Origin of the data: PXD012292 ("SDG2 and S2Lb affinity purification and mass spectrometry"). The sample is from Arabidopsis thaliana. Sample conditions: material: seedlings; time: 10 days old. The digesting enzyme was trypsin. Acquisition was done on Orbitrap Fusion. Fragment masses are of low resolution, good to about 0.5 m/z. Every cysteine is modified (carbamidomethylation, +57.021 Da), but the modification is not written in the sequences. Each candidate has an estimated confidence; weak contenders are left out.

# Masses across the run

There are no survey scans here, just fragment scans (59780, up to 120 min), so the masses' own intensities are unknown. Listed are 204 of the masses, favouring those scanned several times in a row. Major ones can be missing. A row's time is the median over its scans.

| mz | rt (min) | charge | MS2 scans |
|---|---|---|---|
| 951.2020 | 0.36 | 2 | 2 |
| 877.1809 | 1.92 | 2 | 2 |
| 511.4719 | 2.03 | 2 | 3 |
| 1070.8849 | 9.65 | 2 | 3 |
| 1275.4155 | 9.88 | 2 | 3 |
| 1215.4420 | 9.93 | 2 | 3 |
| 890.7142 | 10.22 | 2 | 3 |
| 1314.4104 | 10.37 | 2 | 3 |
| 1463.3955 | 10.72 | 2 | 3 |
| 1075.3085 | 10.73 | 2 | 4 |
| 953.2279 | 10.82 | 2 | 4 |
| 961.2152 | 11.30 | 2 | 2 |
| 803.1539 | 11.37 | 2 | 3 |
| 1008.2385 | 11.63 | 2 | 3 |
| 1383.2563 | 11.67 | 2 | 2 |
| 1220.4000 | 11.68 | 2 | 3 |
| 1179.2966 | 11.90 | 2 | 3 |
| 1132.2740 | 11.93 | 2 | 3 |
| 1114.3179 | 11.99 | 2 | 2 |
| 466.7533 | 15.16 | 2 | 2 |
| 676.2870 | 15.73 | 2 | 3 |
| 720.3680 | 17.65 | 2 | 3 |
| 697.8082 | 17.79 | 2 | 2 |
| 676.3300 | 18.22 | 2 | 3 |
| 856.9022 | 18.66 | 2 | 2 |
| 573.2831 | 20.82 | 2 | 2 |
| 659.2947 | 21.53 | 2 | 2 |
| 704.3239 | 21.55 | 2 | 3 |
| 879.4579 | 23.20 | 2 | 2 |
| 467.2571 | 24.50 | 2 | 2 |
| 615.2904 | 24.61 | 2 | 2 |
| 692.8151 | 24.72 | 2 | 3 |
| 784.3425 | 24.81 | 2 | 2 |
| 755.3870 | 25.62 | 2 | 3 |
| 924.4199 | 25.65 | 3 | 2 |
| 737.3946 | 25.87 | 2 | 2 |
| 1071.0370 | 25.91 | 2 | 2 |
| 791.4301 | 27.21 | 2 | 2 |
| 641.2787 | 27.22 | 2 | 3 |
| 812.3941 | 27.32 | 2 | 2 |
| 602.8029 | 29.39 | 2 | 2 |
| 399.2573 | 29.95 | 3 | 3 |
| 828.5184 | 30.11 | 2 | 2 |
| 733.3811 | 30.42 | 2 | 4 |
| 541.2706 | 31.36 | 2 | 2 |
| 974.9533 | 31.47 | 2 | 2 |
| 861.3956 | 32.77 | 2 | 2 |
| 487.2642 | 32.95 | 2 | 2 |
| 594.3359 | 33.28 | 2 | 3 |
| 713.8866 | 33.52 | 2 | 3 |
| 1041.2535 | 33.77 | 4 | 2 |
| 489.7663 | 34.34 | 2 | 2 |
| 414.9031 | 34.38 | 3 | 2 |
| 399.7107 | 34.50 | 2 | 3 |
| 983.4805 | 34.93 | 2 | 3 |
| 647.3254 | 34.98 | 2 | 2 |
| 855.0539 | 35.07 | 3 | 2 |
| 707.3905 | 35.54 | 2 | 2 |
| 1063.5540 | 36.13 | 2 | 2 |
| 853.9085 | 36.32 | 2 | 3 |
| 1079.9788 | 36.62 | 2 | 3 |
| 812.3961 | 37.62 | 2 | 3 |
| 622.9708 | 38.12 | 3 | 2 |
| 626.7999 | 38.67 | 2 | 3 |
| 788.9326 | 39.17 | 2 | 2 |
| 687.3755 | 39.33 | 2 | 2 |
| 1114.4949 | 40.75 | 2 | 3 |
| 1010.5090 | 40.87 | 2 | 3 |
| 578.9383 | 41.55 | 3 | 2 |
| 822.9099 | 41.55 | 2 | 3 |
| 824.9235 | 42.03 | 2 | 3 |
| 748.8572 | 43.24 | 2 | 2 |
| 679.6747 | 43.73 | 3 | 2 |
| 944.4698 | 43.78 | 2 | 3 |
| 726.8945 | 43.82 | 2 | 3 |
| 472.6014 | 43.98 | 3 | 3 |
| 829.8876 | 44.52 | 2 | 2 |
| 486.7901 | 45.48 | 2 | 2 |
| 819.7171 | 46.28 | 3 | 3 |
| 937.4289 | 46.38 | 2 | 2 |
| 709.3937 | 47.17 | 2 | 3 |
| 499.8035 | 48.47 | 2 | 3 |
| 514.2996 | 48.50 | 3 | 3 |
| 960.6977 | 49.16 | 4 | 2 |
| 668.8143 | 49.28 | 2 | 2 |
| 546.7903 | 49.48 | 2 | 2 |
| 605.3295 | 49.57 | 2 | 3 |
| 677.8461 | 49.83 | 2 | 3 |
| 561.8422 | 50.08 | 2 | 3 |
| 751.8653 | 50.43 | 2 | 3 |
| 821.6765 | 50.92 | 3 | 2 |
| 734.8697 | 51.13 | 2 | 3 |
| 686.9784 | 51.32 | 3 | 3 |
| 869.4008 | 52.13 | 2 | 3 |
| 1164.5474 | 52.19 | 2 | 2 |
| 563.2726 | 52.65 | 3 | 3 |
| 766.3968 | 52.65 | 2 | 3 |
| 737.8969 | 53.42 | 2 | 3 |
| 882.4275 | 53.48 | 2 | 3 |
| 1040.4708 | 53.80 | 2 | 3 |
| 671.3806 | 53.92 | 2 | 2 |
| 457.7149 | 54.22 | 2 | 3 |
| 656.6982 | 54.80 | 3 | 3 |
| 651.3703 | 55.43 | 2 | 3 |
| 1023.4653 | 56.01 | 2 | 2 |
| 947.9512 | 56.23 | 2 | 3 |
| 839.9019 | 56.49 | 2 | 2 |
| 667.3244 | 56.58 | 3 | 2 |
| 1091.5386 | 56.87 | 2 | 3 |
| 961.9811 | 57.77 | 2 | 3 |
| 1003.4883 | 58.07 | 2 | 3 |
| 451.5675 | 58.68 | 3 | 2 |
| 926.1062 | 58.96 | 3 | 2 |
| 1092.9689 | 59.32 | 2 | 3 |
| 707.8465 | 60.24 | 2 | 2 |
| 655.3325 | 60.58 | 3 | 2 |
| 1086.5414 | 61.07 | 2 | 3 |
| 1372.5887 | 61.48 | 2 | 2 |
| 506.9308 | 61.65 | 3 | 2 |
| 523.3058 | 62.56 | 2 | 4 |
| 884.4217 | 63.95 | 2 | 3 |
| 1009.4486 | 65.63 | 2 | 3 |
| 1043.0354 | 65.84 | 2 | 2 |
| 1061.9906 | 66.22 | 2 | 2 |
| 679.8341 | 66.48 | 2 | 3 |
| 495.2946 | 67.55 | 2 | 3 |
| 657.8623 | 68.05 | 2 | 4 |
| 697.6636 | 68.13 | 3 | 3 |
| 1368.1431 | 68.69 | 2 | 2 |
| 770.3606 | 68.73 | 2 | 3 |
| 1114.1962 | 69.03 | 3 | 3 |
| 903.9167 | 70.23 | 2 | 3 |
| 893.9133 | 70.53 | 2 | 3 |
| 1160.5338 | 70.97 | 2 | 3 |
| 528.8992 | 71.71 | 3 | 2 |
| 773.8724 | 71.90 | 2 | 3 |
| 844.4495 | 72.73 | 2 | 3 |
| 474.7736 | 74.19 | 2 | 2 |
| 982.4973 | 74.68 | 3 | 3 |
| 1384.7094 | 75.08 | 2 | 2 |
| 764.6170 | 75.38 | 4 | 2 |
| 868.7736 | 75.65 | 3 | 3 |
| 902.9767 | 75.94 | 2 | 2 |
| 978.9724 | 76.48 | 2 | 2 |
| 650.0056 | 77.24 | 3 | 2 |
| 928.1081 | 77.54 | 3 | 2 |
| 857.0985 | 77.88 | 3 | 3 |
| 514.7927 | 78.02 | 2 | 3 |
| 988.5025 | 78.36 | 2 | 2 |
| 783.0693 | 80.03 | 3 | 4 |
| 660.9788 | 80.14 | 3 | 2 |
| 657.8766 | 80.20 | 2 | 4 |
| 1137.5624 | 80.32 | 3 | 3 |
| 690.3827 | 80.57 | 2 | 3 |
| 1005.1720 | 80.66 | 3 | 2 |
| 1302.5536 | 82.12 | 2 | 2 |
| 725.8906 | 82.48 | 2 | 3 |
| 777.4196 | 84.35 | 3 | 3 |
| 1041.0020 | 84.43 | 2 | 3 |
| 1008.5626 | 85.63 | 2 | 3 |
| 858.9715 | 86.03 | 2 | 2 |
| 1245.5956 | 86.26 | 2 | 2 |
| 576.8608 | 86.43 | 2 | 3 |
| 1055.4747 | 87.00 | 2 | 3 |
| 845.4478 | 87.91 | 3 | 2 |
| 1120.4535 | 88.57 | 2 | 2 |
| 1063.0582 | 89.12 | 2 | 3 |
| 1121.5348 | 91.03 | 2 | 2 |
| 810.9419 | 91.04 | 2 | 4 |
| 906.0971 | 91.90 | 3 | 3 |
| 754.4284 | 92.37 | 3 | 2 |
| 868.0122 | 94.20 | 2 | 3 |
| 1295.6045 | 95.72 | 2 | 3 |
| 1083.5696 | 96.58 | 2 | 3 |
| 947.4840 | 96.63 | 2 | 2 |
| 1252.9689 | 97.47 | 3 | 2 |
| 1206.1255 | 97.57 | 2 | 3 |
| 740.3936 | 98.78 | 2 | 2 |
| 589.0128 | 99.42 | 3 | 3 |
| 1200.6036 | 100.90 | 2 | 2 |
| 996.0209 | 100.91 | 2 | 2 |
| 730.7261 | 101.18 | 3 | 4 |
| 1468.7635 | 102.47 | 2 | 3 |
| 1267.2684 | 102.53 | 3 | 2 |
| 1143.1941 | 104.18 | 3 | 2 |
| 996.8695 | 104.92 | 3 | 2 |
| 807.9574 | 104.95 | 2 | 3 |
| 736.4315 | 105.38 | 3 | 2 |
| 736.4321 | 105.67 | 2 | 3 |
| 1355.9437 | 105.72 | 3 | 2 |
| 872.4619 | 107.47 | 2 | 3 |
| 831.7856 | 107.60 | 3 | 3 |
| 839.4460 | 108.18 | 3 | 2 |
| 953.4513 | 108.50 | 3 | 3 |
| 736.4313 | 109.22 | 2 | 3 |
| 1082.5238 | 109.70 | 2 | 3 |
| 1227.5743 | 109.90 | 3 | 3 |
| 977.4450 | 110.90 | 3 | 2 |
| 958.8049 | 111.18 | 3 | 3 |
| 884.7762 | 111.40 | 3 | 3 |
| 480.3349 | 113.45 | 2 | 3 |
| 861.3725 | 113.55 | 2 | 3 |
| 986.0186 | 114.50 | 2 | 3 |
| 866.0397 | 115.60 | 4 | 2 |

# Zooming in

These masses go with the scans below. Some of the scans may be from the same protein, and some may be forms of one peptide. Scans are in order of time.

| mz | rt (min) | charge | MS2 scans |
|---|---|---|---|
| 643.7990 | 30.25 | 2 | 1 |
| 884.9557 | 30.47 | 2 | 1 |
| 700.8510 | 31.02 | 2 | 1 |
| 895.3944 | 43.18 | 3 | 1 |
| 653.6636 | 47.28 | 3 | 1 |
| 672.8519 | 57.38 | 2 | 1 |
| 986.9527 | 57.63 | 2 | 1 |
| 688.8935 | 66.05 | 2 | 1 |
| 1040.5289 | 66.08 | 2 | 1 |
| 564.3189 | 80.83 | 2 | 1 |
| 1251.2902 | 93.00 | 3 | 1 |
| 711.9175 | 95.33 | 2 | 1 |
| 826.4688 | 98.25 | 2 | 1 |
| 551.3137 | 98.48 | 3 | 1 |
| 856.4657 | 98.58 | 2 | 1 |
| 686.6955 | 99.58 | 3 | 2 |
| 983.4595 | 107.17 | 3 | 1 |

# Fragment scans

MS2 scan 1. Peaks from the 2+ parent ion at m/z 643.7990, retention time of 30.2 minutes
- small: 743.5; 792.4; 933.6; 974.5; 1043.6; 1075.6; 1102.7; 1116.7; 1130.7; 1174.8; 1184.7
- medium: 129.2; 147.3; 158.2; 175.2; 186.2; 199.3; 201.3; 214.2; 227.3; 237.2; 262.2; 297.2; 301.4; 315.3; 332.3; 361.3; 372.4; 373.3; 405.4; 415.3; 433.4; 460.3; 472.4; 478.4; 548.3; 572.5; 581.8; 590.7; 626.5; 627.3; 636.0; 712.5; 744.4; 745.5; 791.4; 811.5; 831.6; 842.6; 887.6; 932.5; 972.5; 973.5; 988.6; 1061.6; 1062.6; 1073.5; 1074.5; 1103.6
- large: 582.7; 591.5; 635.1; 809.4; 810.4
Fragment annotation: 129.2: y1-H2O+, 147.3: y1+, 186.2: a3+, 214.2: b3+, 262.2: y2+, 297.2: b4-H2O+, 315.3: b4+, 405.4: y7++, 460.3: b5-H2O+ or y4-H2O+, 478.4: y4+ or b5+, 635.1: precursor-H2O++, 712.5: y6+, 791.4: b8-H2O+ or y7-H2O+, 809.4: y7+, 810.4: y7+ iso1, 972.5: y8+, 973.5: y8+ iso1, 1073.5: y9+
Candidate: GGVTYPAYTDDK
Confidence: secure, 99%

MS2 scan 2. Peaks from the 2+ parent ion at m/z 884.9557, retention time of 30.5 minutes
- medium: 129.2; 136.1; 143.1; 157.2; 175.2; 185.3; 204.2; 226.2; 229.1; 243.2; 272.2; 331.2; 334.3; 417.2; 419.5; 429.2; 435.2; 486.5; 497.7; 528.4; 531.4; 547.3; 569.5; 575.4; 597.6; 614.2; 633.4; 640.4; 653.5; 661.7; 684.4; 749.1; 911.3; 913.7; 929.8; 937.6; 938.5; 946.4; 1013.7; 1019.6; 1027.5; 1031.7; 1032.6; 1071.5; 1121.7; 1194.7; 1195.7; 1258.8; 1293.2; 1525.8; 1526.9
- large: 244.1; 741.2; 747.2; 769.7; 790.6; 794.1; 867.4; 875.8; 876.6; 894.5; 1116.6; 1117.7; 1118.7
Fragment annotation: 129.2: y1-H2O+, 136.1: Imm-Y, 226.2: y2-H2O+, 244.1: y2+, 331.2: y3+, 334.3: b3+, 569.5: y5+, 575.4: b5+, 747.2: y13++, 875.8: precursor-H2O++, 894.5: y8+, 1031.7: y9+, 1032.6: y9+ iso1, 1194.7: y10+, 1195.7: y10+ iso1, 1525.8: b13+, 1526.9: b13+ iso1
Candidate: IYGLQYHPEVTHSPK
Confidence: secure, 99%

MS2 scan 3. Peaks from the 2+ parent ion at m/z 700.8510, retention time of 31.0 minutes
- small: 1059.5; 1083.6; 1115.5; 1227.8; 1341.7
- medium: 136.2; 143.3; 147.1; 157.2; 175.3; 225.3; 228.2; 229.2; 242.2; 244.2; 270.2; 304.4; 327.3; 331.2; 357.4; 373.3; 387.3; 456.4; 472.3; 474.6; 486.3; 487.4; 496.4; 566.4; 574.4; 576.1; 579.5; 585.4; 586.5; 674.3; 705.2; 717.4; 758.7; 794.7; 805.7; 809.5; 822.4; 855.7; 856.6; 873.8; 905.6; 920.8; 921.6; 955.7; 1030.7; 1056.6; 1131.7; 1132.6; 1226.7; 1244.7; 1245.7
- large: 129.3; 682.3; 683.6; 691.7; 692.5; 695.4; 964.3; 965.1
Fragment annotation: 129.3: a1+, 136.2: Imm-Y, 157.2: y1-H2O+, 175.3: y1+, 242.2: a2+, 244.2: y2-H2O+, 270.2: b2+, 496.4: b4+, 566.4: y9++, 579.5: y5+, 691.7: precursor-H2O++, 805.7: b6-NH3+, 822.4: b6+, 905.6: y7+, 1131.7: y9+, 1132.6: y9+ iso1, 1244.7: y10+
Candidate: RIPEYYPYGSR
Confidence: probable, 95%

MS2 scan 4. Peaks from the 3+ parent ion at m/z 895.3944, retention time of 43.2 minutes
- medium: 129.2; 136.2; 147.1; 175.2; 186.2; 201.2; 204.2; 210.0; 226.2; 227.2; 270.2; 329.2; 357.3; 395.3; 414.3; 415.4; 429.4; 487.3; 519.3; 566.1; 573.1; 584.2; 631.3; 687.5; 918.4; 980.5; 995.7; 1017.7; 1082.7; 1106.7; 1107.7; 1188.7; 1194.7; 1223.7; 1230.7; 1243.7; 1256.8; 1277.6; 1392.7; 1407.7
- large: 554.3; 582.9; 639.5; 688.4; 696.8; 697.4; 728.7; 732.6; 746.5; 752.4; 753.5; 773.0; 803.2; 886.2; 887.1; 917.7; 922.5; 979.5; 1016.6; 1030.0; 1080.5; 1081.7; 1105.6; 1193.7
Fragment annotation: 175.2: y1+, 201.2: b2+, 554.3: b10++, 582.9: b11++, 639.5: b12++, 696.8: b13++, 746.5: b14++, 752.4: y6+, 753.5: y6+ iso1, 803.2: b15++, 917.7: b18++, 922.5: y8+ or b8+, 979.5: y9+, 980.5: y9+ iso1, 995.7: b20++, 1080.5: y10+, 1081.7: y10+ iso1, 1105.6: y21++, 1193.7: y11+, 1194.7: y11+ iso1, 1277.6: b12+, 1392.7: b13+, 1407.7: y13+
Candidate: AEHHTEGCNAGIDVITGAVGDM(+15.99)EER
Confidence: secure, 99%

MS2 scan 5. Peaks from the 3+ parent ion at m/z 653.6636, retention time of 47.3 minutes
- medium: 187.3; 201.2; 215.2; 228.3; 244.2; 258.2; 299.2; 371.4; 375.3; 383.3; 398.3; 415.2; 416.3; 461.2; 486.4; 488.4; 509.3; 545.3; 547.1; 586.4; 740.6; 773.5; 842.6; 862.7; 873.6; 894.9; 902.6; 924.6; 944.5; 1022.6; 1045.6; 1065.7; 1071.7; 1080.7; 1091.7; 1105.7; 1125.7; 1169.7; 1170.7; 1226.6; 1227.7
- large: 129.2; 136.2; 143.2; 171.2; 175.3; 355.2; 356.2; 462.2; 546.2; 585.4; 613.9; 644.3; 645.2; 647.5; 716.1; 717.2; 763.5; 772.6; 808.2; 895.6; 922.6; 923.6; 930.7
Fragment annotation: 143.2: a2+, 171.2: b2+, 175.3: y1+, 258.2: b3+, 375.3: y3+, 398.3: b5-H2O+, 416.3: b5+, 488.4: y4+, 585.4: y10++, 613.9: y11++, 716.1: y13++, 772.6: y6+ or y14++, 808.2: y15++, 842.6: y16-H2O++, 894.9: y17++, 930.7: y18++, 944.5: y8+, 1169.7: y10+, 1226.6: y11+, 1227.7: y11+ iso1
Candidate: VASSALGFGPQTAM(+15.99)HLAER
Confidence: secure, 99%

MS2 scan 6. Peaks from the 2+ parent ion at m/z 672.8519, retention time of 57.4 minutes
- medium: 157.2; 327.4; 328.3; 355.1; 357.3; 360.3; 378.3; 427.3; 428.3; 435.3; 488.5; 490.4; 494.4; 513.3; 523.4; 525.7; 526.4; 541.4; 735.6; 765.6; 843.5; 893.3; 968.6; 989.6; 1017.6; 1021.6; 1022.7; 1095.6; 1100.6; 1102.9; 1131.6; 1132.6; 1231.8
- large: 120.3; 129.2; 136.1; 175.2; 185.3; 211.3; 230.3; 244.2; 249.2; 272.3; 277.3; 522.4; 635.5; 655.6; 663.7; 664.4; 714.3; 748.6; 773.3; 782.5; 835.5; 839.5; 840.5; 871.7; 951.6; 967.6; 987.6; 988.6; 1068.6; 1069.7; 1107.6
Fragment annotation: 120.3: Imm-F, 136.1: Imm-Y, 157.2: y1-H2O+, 175.2: y1+, 249.2: a2+, 272.3: y2+, 277.3: b2+, 360.3: b3-H2O+, 378.3: b3+, 435.3: y3+, 522.4: y4+, 523.4: y4+ iso1, 635.5: y5+, 782.5: y6+, 839.5: y7+, 840.5: y7+ iso1, 967.6: y8+, 968.6: y8+ iso1, 1068.6: y9+, 1069.7: y9+ iso1, 1231.8: y10+
Candidate: LYTQGFISYPR
Confidence: secure, 99%

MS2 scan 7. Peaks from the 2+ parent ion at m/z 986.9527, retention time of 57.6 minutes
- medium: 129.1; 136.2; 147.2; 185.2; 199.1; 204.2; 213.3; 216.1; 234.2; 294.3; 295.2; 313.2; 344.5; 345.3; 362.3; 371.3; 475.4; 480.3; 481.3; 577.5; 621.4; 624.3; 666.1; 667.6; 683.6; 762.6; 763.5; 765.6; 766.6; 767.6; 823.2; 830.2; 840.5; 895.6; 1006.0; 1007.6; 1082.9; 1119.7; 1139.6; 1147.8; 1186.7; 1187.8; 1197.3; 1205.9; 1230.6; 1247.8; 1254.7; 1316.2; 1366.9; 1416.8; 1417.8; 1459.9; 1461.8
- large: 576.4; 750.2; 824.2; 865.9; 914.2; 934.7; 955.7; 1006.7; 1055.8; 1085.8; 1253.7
Fragment annotation: 129.1: y1-H2O+, 136.2: Imm-Y, 147.2: y1+, 185.2: a2+, 213.3: b2+, 216.1: y2-H2O+, 234.2: y2+, 345.3: y3-NH3+, 362.3: y3+, 475.4: y4+, 576.4: y5+, 577.5: y5+ iso1, 762.6: y6+, 1253.7: y10+, 1254.7: y10+ iso1, 1416.8: y11+, 1417.8: y11+ iso1
Candidate: VLSQEYDDCTWTLQSK
Confidence: secure, 99%

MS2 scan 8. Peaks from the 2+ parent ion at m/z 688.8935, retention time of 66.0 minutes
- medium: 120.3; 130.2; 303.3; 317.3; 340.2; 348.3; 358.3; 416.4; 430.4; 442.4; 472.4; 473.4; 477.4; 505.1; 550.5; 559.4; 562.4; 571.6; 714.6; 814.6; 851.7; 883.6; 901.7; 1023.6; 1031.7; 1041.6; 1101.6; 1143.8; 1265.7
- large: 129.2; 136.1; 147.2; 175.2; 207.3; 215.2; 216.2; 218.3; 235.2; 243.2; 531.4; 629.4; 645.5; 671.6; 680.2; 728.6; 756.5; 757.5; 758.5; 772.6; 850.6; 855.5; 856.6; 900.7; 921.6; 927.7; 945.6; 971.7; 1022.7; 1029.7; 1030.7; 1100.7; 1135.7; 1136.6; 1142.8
Fragment annotation: 120.3: Imm-F, 129.2: y1-H2O+, 147.2: y1+, 207.3: a2+, 218.3: y2+, 235.2: b2+, 317.3: y3+, 348.3: b3+, 430.4: y4+, 477.4: b4+, 531.4: y5+, 645.5: y11++, 680.2: precursor-H2O++, 772.6: y7+, 883.6: y8-NH3+, 900.7: y8+, 901.7: y8+ iso1, 1029.7: y9+, 1030.7: y9+ iso1, 1142.8: y10+, 1143.8: y10+ iso1
Candidate: SFIEQQITLVAK
Confidence: secure, 99%

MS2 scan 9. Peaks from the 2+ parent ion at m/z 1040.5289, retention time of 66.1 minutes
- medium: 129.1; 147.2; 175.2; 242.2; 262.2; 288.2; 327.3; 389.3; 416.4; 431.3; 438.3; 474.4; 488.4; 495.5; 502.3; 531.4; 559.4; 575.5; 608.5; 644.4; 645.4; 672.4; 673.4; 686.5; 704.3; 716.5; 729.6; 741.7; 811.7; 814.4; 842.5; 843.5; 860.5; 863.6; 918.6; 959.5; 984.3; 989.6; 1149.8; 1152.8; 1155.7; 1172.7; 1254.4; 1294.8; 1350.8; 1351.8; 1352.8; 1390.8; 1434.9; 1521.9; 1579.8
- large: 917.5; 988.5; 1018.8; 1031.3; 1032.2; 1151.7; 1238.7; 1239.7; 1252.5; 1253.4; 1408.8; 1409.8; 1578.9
Fragment annotation: 175.2: y1+, 242.2: b3+, 288.2: y2+, 327.3: a4+, 416.4: y3+, 474.4: a5+, 502.3: b5+, 531.4: y4+, 559.4: b6+, 644.4: a7+, 645.4: y5+, 672.4: b7+, 729.6: b8+, 842.5: b9+ or y7-H2O+, 843.5: y7-NH3+, 860.5: y7+, 863.6: y16++, 917.5: y8+, 918.6: y8+ iso1, 984.3: y19++, 988.5: y9+, 989.6: y9+ iso1, 1031.3: precursor-H2O++, 1151.7: y10+, 1152.8: y10+ iso1, 1238.7: y11+, 1239.7: y11+ iso1, 1351.8: y12+, 1352.8: y12+ iso1, 1408.8: y13+, 1409.8: y13+ iso1, 1521.9: y14+, 1578.9: y15+, 1579.8: y15+ iso1
Candidate: IGAIM(+15.99)GLGISYAGSQNDQIR
Confidence: secure, 99%

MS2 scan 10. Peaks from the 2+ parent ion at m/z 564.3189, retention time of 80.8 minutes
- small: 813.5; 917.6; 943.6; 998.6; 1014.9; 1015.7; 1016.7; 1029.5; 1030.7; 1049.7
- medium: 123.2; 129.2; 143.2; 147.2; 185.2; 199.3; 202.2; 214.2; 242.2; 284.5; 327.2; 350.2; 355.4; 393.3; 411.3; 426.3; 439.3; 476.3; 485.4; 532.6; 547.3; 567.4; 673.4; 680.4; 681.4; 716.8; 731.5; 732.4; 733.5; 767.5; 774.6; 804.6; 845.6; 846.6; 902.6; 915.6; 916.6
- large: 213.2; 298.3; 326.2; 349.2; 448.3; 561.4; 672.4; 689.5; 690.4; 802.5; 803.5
Fragment annotation: 129.2: y1-H2O+, 147.2: y1+, 185.2: a2+, 213.2: b2+, 298.3: a3+, 326.2: b3+, 411.3: a4+, 439.3: b4+, 672.4: y6-NH3+, 673.4: y6-NH3+ iso1, 689.5: y6+, 690.4: y6+ iso1, 802.5: y7+, 803.5: y7+ iso1, 915.6: y8+
Candidate: DPLLIEDGKK
Confidence: probable, 95%

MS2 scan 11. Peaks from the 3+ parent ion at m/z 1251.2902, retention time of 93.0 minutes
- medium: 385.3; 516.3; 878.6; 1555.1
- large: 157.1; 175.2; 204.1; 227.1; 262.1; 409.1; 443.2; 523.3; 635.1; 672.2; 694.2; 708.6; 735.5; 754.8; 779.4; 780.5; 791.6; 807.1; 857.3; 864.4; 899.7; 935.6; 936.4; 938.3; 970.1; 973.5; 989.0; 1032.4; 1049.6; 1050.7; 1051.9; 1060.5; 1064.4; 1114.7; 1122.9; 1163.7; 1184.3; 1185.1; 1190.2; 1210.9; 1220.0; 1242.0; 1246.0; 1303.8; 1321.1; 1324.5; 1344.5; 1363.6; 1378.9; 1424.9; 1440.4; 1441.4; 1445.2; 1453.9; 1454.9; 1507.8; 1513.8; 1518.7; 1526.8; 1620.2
Fragment annotation: 157.1: a2+ or y1-H2O+, 175.2: y1+, 262.1: y2+, 409.1: y3+, 523.3: y4+, 708.6: y6+, 754.8: y14++, 779.4: y7+, 780.5: y7+ iso1, 864.4: b8+, 878.6: y8+, 935.6: y9+, 1122.9: b20++, 1163.7: y11+, 1190.2: y32+++, 1445.2: y26++, 1453.9: b13+, 1454.9: b13+ iso1, 1513.8: b28-H2O++, 1555.1: b14+
Candidate: AIPEPSRLESFLITNQVSNFCGQIN(+0.98)GVAGQNFSR
Confidence: uncertain, 40%
Other candidates: AIPEPSRLESFLITN(+0.98)QVSNFCGQINGVAGQNFSR [outside chance, 15%]; AIPEPSRLESFLITNQ(+0.98)VSNFCGQINGVAGQNFSR [outside chance, 5%]; AIPEPSRLESFLITNQVSN(+0.98)FCGQINGVAGQNFSR [outside chance, 5%]; anything else [outside chance, 35%]
Positional isomers that this scan does not fully resolve.

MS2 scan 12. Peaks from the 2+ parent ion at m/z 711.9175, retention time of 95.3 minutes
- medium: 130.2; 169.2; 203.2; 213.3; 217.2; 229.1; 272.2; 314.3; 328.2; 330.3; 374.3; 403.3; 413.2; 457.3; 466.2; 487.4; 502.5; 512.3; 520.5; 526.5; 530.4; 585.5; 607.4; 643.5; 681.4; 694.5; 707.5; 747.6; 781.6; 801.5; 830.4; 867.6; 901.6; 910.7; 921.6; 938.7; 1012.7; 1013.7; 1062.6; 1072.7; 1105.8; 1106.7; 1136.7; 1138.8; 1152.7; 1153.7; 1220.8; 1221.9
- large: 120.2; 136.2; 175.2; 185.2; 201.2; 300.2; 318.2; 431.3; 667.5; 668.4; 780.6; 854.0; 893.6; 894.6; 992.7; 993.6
Fragment annotation: 120.2: Imm-F, 130.2: y1-NH3+, 136.2: Imm-Y, 175.2: a2+, 185.2: b2-H2O+, 203.2: b2+, 300.2: b3-H2O+, 318.2: b3+, 403.3: a4+, 413.2: b4-H2O+, 431.3: b4+, 457.3: y3+, 502.5: a5+, 512.3: b5-H2O+, 530.4: b5+, 643.5: b6+, 667.5: y5+, 668.4: y5+ iso1, 780.6: y6+, 781.6: y6+ iso1, 893.6: y7+, 894.6: y7+ iso1, 938.7: a9+, 992.7: y8+, 993.6: y8+ iso1, 1105.8: y9+, 1220.8: y10+
Candidate: TTDLVIIPIYFK
Confidence: secure, 99%

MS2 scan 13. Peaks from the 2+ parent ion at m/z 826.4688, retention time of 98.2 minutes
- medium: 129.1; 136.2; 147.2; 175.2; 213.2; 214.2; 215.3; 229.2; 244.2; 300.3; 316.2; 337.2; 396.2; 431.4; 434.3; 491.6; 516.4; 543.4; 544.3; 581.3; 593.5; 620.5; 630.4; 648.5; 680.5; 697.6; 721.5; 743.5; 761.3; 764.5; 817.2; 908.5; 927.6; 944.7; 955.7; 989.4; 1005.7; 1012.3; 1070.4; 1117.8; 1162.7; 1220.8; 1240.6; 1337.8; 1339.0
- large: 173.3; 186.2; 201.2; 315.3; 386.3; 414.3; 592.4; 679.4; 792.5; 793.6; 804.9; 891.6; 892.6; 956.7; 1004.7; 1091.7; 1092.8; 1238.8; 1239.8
Fragment annotation: 129.1: y1-H2O+, 147.2: y1+, 173.3: a2+, 201.2: b2+, 315.3: b3+, 386.3: a4+, 396.2: b4-H2O+, 414.3: b4+, 434.3: y4+, 543.4: b5-H2O+, 592.4: y6+, 593.5: y6+ iso1, 630.4: b6-H2O+, 648.5: b6+, 679.4: y7+, 680.5: y7+ iso1, 743.5: b7-H2O+, 792.5: y8+, 793.6: y8+ iso1, 891.6: y9+, 892.6: y9+ iso1, 955.7: b9-H2O+, 1004.7: y10+, 1005.7: y10+ iso1, 1091.7: y11+, 1092.8: y11+ iso1, 1117.8: b11+, 1220.8: y12-H2O+, 1238.8: y12+, 1239.8: y12+ iso1, 1337.8: y13+
Candidate: SLNVFSLVISGTSSLK
Confidence: secure, 99%

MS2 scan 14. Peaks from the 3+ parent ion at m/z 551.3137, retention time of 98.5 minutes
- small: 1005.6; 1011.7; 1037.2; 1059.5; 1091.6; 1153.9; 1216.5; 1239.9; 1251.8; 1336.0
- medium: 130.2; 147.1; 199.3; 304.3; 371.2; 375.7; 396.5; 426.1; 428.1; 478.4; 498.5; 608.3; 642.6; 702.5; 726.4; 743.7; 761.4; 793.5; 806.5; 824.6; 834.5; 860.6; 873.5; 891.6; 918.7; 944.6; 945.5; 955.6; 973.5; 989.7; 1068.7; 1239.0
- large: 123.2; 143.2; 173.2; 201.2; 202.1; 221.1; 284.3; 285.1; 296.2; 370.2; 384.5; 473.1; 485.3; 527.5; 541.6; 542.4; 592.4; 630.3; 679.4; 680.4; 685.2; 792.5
The same neutral mass as scan 13, in a different charge state and at about the same time. The peaks in common include scan 13's b2+, y1+, y6+, y7+, y8+, y9+ and y11+.
Fragment annotation: 130.2: y1-NH3+, 147.1: y1+, 173.2: a2+, 201.2: b2+, 478.4: b9-H2O++, 592.4: y6+, 630.3: b6-H2O+, 679.4: y7+, 680.4: y7+ iso1, 726.4: y14++, 761.4: b7+, 792.5: y8+, 793.5: y8+ iso1, 860.6: b8+, 873.5: y9-H2O+, 891.6: y9+, 955.6: b9-H2O+, 973.5: b9+, 1091.6: y11+
Candidate: SLNVFSLVISGTSSLK
Confidence: secure, 99%

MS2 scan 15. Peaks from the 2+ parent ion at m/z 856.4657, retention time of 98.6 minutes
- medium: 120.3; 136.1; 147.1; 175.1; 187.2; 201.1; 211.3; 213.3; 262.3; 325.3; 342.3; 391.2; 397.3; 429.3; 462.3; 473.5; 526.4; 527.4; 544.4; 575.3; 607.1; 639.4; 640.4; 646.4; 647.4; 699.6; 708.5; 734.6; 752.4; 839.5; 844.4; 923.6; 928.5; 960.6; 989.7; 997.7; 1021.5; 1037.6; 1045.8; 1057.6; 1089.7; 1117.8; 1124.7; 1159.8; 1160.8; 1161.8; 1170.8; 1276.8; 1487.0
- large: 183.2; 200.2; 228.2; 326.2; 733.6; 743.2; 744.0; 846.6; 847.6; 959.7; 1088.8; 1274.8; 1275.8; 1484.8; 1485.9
Fragment annotation: 175.1: y1+, 200.2: a2+, 211.3: b2-NH3+, 228.2: b2+, 262.3: y2+, 325.3: b3+, 391.2: y3+, 462.3: y4+, 575.3: y5+, 646.4: y6+, 647.4: y6+ iso1, 733.6: y7+, 734.6: y7+ iso1, 743.2: y14++, 846.6: y8+, 959.7: y9+, 960.6: y9+ iso1, 1088.8: y10+, 1089.7: y10+ iso1, 1159.8: y11+, 1160.8: y11+ iso1, 1274.8: y12+, 1275.8: y12+ iso1, 1484.8: y14+, 1485.9: y14+ iso1
Candidate: NLPIDAELLSAIAESR
Confidence: secure, 99%

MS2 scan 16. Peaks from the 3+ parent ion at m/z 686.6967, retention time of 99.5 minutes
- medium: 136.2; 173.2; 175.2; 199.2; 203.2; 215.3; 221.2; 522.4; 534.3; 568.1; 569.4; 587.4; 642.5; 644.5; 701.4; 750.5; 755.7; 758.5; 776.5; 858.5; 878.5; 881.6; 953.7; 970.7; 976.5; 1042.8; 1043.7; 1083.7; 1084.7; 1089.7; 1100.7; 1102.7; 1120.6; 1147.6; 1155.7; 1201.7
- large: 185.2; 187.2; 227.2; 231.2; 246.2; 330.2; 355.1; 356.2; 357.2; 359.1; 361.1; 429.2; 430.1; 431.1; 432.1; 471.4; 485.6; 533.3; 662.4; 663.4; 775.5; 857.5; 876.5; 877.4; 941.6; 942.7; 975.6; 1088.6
Fragment annotation: 175.2: y1+, 185.2: b2-H2O+, 203.2: b2+, 246.2: y2+, 361.1: y3+, 533.3: y5+, 534.3: y5+ iso1, 569.4: b6-H2O+, 587.4: b6+, 644.5: b7+, 662.4: y6+, 663.4: y6+ iso1, 775.5: y7+, 776.5: y7+ iso1, 857.5: b9+, 858.5: b9+ iso1, 876.5: y8+, 877.4: y8+ iso1, 970.7: b10+, 975.6: y9+, 976.5: y9+ iso1, 1083.7: b11+, 1088.6: y10+, 1089.7: y10+ iso1, 1201.7: y11+
Candidate: TTADVVGNVLLVTIEGDDAR
Confidence: secure, 99%

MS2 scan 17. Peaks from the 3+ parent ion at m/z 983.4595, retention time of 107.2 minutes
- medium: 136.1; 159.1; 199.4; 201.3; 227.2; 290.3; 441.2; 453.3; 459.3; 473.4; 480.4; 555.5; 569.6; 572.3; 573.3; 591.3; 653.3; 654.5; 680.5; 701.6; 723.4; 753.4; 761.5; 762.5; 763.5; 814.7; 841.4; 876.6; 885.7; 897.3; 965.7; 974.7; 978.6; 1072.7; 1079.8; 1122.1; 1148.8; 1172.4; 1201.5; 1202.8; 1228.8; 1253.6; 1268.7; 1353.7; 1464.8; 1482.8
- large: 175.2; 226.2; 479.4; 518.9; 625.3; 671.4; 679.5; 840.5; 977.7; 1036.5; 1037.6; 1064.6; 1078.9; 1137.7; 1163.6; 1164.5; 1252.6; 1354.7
Fragment annotation: 136.1: Imm-Y, 159.1: a2+, 175.2: y1+, 290.3: y2+, 441.2: b5-H2O+, 453.3: y3+, 459.3: b5+, 518.9: y9++, 569.6: y10++, 572.3: b6+, 625.3: y5+, 654.5: b7-NH3+, 671.4: b7+, 753.4: y6+, 840.5: y7+, 841.4: y7+ iso1, 977.7: precursor-H2O+++, 1036.5: y9+, 1037.6: y9+ iso1, 1137.7: y10+, 1252.6: y11+, 1253.6: y11+ iso1, 1353.7: y12+ or b13+, 1482.8: y13+
Candidate: VSNSALVSAFM(+15.99)TELETDTPVSQGDYDR
Confidence: probable, 90%

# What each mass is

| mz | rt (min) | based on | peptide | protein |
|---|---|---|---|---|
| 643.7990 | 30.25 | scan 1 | GGVTYPAYTDDK | G6PD2 |
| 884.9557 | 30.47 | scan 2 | IYGLQYHPEVTHSPK | GMP synthase [glutamine-hydrolyzing] (Q9CAD1) |
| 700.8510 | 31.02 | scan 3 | RIPEYYPYGSR | G6PD2 |
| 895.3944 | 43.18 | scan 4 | AEHHTEGCNAGIDVITGAVGDM(+15.99)EER | CCT2 |
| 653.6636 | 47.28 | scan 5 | VASSALGFGPQTAM(+15.99)HLAER | At2g32000 |
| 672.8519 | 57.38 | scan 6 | LYTQGFISYPR | At2g32000 |
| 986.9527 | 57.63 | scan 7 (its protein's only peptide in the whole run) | VLSQEYDDCTWTLQSK | Uncharacterized protein AT4g34150 (O49490) (rests on one peptide) |
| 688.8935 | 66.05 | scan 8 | SFIEQQITLVAK | At2g32000 |
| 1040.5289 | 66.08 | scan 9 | IGAIM(+15.99)GLGISYAGSQNDQIR | RPN1A |
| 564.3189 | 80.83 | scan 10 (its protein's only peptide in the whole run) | DPLLIEDGKK | hypothetical protein (A0A654F247) (rests on one peptide) |
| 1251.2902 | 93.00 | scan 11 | AIPEPSRLESFLITNQVSNFCGQIN(+0.98)GVAGQNFSR (only a guess) | TIF3H1, if the peptide is right |
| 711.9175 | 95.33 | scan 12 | TTDLVIIPIYFK | RPP2A |
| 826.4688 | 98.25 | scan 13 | SLNVFSLVISGTSSLK | GMP synthase [glutamine-hydrolyzing] (Q9CAD1) |
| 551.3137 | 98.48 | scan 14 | SLNVFSLVISGTSSLK | GMP synthase [glutamine-hydrolyzing] (Q9CAD1) |
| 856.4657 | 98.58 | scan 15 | NLPIDAELLSAIAESR | RPP2A |
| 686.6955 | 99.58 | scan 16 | TTADVVGNVLLVTIEGDDAR | hypothetical protein (A0A7G2FK42) |
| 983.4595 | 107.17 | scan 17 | VSNSALVSAFM(+15.99)TELETDTPVSQGDYDR | TIF3H1 |

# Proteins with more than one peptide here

- Scans 1 and 3: 2 peptides of Glucose-6-phosphate 1-dehydrogenase 2, chloroplastic (G6PD2, Q9FY99). These scans cover residues 396-407 and 563-573 of its 596 residues.
- Scans 2, 13 and 14: 2 peptides of GMP synthase [glutamine-hydrolyzing] (At1g63660, Q9CAD1). These scans cover residues 30-45 and 174-188 of its 534 residues.
- Scans 5, 6 and 8: 3 peptides of DNA topoisomerase 3-beta (At2g32000, F4ISQ7). These scans cover residues 304-333 and 556-567 of its 865 residues.
- Scans 12 and 15: 2 peptides of Disease resistance protein RPP2A (RPP2A, F4JT78). These scans cover residues 50-65 and 659-670 of its 1309 residues.